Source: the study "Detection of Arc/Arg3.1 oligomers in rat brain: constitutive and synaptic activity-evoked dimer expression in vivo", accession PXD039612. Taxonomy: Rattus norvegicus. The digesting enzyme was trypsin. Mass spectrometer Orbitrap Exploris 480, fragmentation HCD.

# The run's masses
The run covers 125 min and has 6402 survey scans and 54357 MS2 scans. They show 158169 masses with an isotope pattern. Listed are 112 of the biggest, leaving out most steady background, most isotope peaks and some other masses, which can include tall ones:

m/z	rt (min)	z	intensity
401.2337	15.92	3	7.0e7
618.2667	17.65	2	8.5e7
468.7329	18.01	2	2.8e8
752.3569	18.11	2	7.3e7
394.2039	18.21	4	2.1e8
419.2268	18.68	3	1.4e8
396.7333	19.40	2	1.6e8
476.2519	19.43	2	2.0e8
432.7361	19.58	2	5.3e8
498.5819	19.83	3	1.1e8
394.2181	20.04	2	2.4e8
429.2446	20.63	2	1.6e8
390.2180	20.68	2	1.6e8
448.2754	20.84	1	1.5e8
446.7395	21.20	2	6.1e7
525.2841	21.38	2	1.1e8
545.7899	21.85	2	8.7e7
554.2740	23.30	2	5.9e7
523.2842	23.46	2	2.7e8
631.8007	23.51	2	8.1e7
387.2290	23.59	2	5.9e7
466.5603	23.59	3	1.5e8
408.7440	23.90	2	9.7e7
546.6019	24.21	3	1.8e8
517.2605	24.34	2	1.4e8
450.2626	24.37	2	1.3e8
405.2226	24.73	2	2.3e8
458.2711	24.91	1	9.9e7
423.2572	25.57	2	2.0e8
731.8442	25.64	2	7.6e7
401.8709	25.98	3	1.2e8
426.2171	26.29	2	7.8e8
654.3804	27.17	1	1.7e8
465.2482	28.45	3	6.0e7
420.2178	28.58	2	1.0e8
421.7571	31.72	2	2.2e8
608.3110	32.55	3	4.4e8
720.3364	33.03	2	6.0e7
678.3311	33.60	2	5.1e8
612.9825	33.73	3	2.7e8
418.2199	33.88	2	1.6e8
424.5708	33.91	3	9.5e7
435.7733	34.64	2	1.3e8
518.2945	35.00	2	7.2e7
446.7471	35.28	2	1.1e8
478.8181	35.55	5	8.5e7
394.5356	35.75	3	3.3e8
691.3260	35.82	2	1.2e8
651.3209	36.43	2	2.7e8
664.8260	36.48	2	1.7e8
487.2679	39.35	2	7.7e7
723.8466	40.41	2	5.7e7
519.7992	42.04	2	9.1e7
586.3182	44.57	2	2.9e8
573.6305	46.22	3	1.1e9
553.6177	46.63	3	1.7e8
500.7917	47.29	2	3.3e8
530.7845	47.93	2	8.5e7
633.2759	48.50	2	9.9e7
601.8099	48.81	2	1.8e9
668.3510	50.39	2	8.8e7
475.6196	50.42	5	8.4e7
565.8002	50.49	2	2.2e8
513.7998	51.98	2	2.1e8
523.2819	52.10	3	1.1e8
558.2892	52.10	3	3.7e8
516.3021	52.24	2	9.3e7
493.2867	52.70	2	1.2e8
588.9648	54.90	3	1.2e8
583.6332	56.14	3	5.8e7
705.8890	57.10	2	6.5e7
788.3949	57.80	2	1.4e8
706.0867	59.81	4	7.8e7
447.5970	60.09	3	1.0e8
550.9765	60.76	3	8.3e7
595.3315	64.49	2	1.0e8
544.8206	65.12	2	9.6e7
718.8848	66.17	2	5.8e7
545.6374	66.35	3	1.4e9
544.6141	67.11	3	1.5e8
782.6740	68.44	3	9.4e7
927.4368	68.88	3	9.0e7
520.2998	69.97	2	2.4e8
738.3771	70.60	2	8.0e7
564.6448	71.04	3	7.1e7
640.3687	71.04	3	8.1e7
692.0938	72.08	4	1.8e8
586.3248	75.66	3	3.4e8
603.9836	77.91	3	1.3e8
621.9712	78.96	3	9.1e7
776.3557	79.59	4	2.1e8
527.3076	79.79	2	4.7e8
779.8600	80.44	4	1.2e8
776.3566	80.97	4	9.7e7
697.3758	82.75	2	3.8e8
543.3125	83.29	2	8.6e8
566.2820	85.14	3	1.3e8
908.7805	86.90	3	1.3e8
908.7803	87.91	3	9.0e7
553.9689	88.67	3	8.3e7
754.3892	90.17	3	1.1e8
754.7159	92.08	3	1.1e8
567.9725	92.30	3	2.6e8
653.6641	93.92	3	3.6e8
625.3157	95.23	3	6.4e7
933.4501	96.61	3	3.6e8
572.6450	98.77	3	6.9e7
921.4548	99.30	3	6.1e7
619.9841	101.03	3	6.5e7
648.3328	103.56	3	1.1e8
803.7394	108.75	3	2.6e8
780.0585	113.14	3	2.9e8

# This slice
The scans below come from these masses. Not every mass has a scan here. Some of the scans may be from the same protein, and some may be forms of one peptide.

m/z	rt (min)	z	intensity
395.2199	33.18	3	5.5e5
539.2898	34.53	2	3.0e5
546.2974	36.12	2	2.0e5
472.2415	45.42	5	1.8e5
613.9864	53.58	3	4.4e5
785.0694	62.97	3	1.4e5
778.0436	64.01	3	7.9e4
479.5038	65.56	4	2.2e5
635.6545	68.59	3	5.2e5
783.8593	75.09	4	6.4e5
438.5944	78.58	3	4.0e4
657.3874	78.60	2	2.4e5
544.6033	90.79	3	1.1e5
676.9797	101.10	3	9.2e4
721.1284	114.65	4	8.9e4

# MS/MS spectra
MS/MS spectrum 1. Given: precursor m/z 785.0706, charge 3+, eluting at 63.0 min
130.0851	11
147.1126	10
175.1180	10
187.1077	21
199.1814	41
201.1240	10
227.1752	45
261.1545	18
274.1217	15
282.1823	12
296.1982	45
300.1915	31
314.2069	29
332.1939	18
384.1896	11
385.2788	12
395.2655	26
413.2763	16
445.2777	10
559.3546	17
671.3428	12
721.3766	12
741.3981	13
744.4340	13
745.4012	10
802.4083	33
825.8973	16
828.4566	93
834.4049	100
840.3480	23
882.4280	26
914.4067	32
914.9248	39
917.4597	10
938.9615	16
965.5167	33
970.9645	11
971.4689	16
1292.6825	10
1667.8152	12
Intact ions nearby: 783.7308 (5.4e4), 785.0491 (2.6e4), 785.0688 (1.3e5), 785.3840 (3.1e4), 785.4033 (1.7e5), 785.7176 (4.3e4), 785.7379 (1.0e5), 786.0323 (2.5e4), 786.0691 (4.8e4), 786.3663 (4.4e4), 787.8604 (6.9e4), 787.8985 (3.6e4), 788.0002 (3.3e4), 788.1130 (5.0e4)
First choice: LLSVLC(cam)PEESM(ox)IHPSAQIANK [high]
Protein: Translation initiation factor eIF2B subunit gamma (Eif2b3, P70541)
Marked peaks: 147.11 = y1, 261.15 = y2, 332.19 = y3, 445.28 = y4, 828.46 = y8, 965.52 = y9, 1667.82 = y15, 834.40 = y15++, 970.96 = y17++, 227.18 = b2, 314.21 = b3, 413.28 = b4, 130.09 = y1-NH3, 802.41 = y15-CH4SO++, 825.90 = y15-NH3++, 938.96 = y17-CH4SO++, 296.20 = b3-H2O, 395.27 = b4-H2O, 199.18 = a2, 385.28 = a4, 187.11 = int SV, 201.12 = int LS, 274.12 = int LC(cam), 282.18 = int LSV-H2O, 300.19 = int LSV, 384.19 = int PSAQ, 971.47 = y17++ iso1

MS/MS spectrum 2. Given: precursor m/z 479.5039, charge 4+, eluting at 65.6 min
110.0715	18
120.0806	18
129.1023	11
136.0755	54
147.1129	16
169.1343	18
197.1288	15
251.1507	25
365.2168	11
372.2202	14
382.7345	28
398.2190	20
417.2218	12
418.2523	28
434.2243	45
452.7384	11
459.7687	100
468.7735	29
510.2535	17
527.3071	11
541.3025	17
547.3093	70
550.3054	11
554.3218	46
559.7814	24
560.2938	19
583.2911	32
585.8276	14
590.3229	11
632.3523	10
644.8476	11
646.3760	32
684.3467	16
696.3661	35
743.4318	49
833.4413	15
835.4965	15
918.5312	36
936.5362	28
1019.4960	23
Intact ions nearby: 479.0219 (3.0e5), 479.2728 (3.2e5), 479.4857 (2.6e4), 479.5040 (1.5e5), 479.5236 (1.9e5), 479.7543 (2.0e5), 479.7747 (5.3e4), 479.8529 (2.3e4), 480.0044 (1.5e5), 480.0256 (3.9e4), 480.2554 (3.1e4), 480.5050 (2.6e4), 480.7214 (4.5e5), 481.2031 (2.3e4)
First choice: IHFQTGLVDAHLYC(cam)LK [high]
Protein: Translation initiation factor eIF2B subunit gamma (Eif2b3, P70541)
Marked peaks: 147.11 = y1, 583.29 = y4, 696.37 = y5, 833.44 = y6, 417.22 = y6++, 452.74 = y7++, 1019.50 = y8, 510.25 = y8++, 559.78 = y9++, 644.85 = y11++, 251.15 = b2, 398.22 = b3, 684.35 = b6, 129.10 = y1-H2O, 110.07 = imm. H, 120.08 = imm. F, 136.08 = imm. Y

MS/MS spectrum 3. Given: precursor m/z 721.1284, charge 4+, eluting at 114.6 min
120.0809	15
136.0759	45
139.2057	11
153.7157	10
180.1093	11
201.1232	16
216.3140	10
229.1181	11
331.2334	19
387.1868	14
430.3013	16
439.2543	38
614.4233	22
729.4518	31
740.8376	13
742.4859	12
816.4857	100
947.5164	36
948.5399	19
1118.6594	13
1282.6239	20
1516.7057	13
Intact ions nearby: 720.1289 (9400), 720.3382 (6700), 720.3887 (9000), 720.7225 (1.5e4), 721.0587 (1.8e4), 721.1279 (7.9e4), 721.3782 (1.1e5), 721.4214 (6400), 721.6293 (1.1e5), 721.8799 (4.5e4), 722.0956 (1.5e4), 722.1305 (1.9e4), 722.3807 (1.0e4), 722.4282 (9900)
First choice: AAYSFYNVHTQTPLLDLMSDALVLAK [fairly high]
Protein: Glycylpeptide N-tetradecanoyltransferase 1 (Nmt1, Q8K1Q0)
Marked peaks: 331.23 = y3, 430.30 = y4, 614.42 = y6, 729.45 = y7, 816.49 = y8, 947.52 = y9, 740.84 = b13++, 201.12 = y2-NH3, 229.12 = int LD, 387.19 = int SDAL, 439.25 = int PLLD, 120.08 = imm. F, 136.08 = imm. Y

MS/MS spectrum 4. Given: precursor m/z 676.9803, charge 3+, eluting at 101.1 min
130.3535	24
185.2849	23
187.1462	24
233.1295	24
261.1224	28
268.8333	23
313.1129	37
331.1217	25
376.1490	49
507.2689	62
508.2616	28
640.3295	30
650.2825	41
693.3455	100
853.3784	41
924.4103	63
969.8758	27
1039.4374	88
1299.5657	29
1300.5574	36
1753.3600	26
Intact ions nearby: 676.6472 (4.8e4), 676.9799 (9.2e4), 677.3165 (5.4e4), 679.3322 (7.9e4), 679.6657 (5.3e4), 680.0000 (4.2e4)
First choice: DNTLTLAPYDAC(cam)WNAFR isolated at M+1 [fairly high]
Protein: Translation initiation factor eIF2B subunit gamma (Eif2b3, P70541)
Marked peaks: 507.27 = y4, 693.35 = y5, 853.38 = y6, 924.41 = y7, 1039.44 = y8, 1299.57 = y10, 650.28 = y10++, 331.12 = b3, 313.11 = b3-H2O, 640.33 = b6-H2O, 233.13 = int PY-CO, 261.12 = int PY, 376.15 = int PYD

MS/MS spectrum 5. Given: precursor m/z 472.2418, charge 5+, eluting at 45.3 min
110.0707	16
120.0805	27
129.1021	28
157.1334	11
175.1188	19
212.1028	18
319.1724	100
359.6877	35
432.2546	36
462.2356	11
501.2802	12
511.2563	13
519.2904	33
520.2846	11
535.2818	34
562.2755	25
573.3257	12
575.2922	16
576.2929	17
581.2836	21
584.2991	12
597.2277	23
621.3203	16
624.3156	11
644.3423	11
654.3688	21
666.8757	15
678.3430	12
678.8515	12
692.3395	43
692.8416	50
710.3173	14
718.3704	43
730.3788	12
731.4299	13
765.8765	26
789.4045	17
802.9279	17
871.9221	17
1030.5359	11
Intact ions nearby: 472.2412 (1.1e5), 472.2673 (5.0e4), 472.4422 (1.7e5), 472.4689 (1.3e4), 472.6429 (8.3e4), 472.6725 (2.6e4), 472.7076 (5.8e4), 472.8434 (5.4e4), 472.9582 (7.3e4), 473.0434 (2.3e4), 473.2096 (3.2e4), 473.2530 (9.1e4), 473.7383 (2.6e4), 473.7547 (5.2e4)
First choice: TDHGADIVSRPPHFPGGPSLGSR [high]
Protein: Microtubule-associated protein (Map4, A0A8L2QPR2)
Marked peaks: 175.12 = y1, 319.17 = y3, 432.25 = y4, 519.29 = y5, 730.38 = y8, 597.23 = b6, 710.32 = b7, 575.29 = b11++, 692.34 = b13++, 765.88 = b14++, 562.28 = b16+++, 581.28 = b17+++, 501.28 = y5-H2O, 644.34 = y13-H2O++, 212.10 = int PGG, 576.29 = int PPHFP, 110.07 = imm. H, 120.08 = imm. F, 692.84 = b13++ iso1

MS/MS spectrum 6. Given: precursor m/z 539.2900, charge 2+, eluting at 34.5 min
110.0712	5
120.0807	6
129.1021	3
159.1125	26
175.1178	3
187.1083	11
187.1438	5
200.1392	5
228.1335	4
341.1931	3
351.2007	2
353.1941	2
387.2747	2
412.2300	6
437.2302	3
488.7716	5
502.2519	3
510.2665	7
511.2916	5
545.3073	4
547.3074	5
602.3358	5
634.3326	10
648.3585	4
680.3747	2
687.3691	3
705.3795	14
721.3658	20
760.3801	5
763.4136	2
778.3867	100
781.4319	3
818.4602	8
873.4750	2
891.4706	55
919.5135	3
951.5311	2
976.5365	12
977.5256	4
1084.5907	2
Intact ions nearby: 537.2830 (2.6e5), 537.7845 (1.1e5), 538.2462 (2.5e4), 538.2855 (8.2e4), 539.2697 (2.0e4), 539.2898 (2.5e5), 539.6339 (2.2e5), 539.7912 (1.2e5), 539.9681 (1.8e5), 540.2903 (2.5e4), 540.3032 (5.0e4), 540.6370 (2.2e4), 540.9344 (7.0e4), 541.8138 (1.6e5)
First choice: SVIGSSC(cam)VIR [high]
Protein: Translation initiation factor eIF2B subunit gamma (Eif2b3, P70541)
Marked peaks: 175.12 = y1, 387.27 = y3, 547.31 = y4, 634.33 = y5, 721.37 = y6, 778.39 = y7, 891.47 = y8, 187.11 = b2, 760.38 = y7-H2O, 873.48 = y8-H2O, 437.23 = y8-H2O++, 159.11 = a2
Probable co-eluting peptide: QATINIGTIGHVAHGK (3+), giving 341.19 = y3, 412.23 = y4, 648.36 = y6, 705.38 = y7, 818.46 = y8, 919.51 = y9, 976.54 = y10

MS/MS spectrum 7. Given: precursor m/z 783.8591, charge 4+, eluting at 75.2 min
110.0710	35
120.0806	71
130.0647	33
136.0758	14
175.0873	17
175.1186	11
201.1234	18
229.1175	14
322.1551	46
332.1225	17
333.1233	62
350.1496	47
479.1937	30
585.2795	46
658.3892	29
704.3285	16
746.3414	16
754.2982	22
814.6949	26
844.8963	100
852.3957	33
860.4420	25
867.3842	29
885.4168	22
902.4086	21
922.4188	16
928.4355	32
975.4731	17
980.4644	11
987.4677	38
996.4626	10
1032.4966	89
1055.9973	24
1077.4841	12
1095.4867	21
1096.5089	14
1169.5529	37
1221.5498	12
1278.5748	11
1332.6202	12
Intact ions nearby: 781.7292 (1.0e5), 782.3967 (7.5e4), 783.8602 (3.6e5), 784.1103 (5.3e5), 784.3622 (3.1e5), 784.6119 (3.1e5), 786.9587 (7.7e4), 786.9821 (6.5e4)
First choice: no peptide assigned

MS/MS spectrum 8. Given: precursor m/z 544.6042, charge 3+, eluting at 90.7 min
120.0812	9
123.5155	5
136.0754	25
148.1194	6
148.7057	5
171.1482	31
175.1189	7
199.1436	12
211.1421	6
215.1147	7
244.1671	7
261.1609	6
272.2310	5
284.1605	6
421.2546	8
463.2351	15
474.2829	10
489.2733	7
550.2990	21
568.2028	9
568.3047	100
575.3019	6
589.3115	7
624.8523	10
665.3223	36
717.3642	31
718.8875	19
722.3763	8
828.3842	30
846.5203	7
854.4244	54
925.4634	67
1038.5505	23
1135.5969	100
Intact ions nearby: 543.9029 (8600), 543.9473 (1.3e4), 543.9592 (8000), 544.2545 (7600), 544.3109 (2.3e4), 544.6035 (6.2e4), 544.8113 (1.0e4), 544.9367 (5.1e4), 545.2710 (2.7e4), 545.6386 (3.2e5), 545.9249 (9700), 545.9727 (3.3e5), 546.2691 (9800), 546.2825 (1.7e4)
First choice: IFVEESVYDEFVR [high]
Protein: Aldehyde dehydrogenase 1A1 (Aldh1a1, P51647)
Marked peaks: 175.12 = y1, 421.25 = y3, 550.30 = y4, 665.32 = y5, 828.38 = y6, 261.16 = b2, 489.27 = b4, 120.08 = imm. F, 136.08 = imm. Y

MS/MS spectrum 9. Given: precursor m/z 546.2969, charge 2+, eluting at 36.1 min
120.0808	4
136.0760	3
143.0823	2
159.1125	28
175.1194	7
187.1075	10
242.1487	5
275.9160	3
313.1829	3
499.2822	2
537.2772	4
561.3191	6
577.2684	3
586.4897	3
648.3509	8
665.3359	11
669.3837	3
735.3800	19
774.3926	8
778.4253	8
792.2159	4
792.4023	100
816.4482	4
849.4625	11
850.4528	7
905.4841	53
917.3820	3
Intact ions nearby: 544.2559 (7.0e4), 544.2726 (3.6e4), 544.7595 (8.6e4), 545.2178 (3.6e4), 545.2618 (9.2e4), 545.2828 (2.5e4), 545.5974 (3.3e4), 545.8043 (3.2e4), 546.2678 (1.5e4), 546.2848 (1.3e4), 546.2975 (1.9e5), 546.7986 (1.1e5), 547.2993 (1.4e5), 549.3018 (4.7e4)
Against scan 6, this peptide measures about 14.01 Da heavier. Shared peaks include that scan's b2 and y1. Shifted by that mass: scan 6's y4 to 561.32, y5 to 648.35, y6 to 735.38, y7 to 792.40, y8 to 905.48.
First choice: SVIGSSC(pam)VIR [medium]
Protein: Translation initiation factor eIF2B subunit gamma (Eif2b3, P70541), if the peptide is right
Marked peaks: 175.12 = y1, 561.32 = y4, 648.35 = y5, 735.38 = y6, 792.40 = y7, 905.48 = y8, 187.11 = b2, 774.39 = y7-H2O, 159.11 = a2

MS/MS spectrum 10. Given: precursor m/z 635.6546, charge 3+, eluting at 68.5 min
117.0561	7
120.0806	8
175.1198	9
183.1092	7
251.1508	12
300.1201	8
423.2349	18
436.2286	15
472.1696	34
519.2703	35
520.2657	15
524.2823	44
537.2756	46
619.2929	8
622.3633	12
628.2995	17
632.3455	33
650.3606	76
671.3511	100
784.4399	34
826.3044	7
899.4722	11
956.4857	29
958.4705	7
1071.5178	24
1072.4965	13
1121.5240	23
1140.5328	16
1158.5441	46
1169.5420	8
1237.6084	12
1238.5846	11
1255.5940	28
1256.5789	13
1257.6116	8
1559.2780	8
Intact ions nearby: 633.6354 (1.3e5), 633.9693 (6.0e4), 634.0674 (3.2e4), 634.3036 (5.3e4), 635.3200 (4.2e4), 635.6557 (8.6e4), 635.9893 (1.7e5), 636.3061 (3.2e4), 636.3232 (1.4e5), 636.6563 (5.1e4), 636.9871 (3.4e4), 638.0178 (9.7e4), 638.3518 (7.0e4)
First choice: IHGQTIPSDGDIFTFTR [high]
Protein: Aldehyde dehydrogenase 1A1 (Aldh1a1, P51647)
Marked peaks: 175.12 = y1, 423.23 = y3, 524.28 = y4, 671.35 = y5, 784.44 = y6, 899.47 = y7, 956.49 = y8, 1071.52 = y9, 1158.54 = y10, 1255.59 = y11, 628.30 = y11++, 251.15 = b2, 436.23 = b4, 537.28 = b5, 650.36 = b6, 1121.52 = b11, 1140.53 = y10-H2O, 1238.58 = y11-NH3, 619.29 = y11-H2O++, 519.27 = b5-H2O, 632.35 = b6-H2O, 622.36 = a6, 300.12 = int PSD, 472.17 = int PSDGD, 120.08 = imm. F

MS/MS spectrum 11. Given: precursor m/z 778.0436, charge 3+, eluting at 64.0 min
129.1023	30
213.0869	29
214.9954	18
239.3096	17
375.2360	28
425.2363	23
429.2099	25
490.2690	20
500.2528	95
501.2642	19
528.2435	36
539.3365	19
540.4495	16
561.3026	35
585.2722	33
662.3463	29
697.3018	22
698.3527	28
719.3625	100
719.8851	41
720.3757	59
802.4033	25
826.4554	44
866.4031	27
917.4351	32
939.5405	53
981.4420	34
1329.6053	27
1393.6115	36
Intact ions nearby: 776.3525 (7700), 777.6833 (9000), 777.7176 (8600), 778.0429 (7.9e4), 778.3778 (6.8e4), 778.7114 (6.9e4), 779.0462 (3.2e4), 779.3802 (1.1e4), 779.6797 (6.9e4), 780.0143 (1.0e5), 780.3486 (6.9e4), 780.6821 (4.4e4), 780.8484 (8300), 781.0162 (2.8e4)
First choice: LKPDIVC(cam)IPDEADM(ox)GTADSLR [fairly high]
Protein: Translation initiation factor eIF2B subunit gamma (Eif2b3, P70541)
Marked peaks: 375.24 = y3, 490.27 = y4, 561.30 = y5, 662.35 = y6, 719.36 = y7, 866.40 = y8, 981.44 = y9, 1393.61 = y13, 697.30 = y13++, 826.46 = b7, 939.54 = b8, 917.44 = y9-CH4SO, 1329.61 = y13-CH4SO, 213.09 = int PD, 585.27 = int PDIVC(cam)

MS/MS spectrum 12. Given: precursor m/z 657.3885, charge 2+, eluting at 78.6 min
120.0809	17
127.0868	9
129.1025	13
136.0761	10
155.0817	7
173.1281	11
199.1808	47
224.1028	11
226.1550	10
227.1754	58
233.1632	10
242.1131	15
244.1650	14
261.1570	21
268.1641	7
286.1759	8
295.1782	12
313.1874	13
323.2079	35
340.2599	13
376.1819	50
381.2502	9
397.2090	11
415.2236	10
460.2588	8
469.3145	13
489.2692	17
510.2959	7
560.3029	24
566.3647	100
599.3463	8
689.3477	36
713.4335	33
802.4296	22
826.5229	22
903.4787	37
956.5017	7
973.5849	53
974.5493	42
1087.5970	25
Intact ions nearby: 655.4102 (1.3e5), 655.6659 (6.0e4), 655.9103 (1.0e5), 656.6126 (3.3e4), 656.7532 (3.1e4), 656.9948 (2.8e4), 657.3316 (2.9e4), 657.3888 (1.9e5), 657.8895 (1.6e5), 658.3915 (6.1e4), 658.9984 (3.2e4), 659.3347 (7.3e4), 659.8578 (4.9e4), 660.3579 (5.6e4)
First choice: LLLATIEAIN(deam)GGK [high]
Protein: Aldehyde dehydrogenase 1A1 (Aldh1a1, P51647)
Marked peaks: 261.16 = y3, 376.18 = y4, 489.27 = y5, 560.30 = y6, 689.35 = y7, 802.43 = y8, 903.48 = y9, 1087.60 = y11, 227.18 = b2, 340.26 = b3, 129.10 = y1-H2O, 956.50 = y10-H2O, 199.18 = a2, 268.16 = int LAT-H2O, 286.18 = int LAT

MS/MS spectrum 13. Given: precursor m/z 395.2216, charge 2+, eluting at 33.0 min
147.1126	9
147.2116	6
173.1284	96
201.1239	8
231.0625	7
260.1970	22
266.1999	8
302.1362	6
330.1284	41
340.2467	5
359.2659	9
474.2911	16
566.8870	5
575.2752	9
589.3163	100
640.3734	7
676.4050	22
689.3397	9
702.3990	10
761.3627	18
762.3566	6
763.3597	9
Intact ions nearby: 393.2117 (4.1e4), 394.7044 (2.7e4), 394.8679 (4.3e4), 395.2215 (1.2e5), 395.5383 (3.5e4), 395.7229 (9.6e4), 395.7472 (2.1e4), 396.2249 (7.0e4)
First choice: SIDDVIK [high]
Protein: Aldehyde dehydrogenase 1A1 (Aldh1a1, P51647)
Marked peaks: 147.11 = y1, 260.20 = y2, 359.27 = y3, 474.29 = y4, 589.32 = y5, 702.40 = y6, 201.12 = b2, 173.13 = a2, 231.06 = int DD, 330.13 = int DDV

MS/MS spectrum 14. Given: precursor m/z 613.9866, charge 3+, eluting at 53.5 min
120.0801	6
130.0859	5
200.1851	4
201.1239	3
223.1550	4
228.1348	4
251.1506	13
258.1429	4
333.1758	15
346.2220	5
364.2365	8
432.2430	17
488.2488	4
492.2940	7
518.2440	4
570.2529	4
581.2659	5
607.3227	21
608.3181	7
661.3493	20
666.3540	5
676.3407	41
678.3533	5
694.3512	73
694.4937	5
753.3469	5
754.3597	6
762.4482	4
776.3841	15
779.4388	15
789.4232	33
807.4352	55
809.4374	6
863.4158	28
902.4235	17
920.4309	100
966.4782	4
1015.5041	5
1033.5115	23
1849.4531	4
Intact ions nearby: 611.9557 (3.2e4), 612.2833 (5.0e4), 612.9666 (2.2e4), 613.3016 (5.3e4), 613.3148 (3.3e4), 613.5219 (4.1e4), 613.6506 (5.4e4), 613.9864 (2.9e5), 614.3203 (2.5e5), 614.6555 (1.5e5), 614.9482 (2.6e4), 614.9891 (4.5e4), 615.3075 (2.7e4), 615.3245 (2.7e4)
First choice: HLIGADSLIGSDTQVGEK [high]
Protein: Translation initiation factor eIF2B subunit gamma (Eif2b3, P70541)
Marked peaks: 333.18 = y3, 432.24 = y4, 661.35 = y6, 776.38 = y7, 863.42 = y8, 920.43 = y9, 1033.51 = y10, 251.15 = b2, 364.24 = b3, 492.29 = b5, 607.32 = b6, 694.35 = b7, 807.44 = b8, 130.09 = y1-NH3, 258.14 = y2-H2O, 902.42 = y9-H2O, 1015.50 = y10-H2O, 346.22 = b3-H2O, 676.34 = b7-H2O, 789.42 = b8-H2O, 223.16 = a2, 666.35 = a7, 779.44 = a8, 608.32 = prec-NH3+++, 201.12 = int SL, 228.13 = int QV

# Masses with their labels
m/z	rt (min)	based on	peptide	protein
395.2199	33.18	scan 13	SIDDVIK	Aldh1a1
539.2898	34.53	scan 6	SVIGSSC(cam)VIR	Eif2b3
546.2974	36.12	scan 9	SVIGSSC(pam)VIR (uncertain)	Eif2b3, if the peptide is right
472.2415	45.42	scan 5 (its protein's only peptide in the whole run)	TDHGADIVSRPPHFPGGPSLGSR	Map4 (rests on one peptide)
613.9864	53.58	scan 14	HLIGADSLIGSDTQVGEK	Eif2b3
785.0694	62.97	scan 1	LLSVLC(cam)PEESM(ox)IHPSAQIANK	Eif2b3
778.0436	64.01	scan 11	LKPDIVC(cam)IPDEADM(ox)GTADSLR	Eif2b3
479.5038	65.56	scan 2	IHFQTGLVDAHLYC(cam)LK	Eif2b3
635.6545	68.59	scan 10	IHGQTIPSDGDIFTFTR	Aldh1a1
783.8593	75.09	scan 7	unlabelled	-
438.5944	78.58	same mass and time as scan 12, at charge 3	LLLATIEAIN(deam)GGK	Aldh1a1
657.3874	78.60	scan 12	LLLATIEAIN(deam)GGK	Aldh1a1
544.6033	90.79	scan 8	IFVEESVYDEFVR	Aldh1a1
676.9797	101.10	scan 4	DNTLTLAPYDAC(cam)WNAFR isolated at M+1	Eif2b3
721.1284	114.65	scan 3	AAYSFYNVHTQTPLLDLMSDALVLAK	Nmt1

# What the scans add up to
- Scans 1, 2, 4, 6, 11 and 14: 6 peptides of Translation initiation factor eIF2B subunit gamma (Eif2b3, P70541). These scans cover residues 71-91, 193-208, 270-286, 329-367 and 373-382 of its 452 residues. Scan 9 may belong here too.
- Scans 8, 10, 12 and 13: 4 peptides of Aldehyde dehydrogenase 1A1 (Aldh1a1, P51647). These scans cover residues 101-113, 140-156, 309-321 and 413-419 of its 501 residues.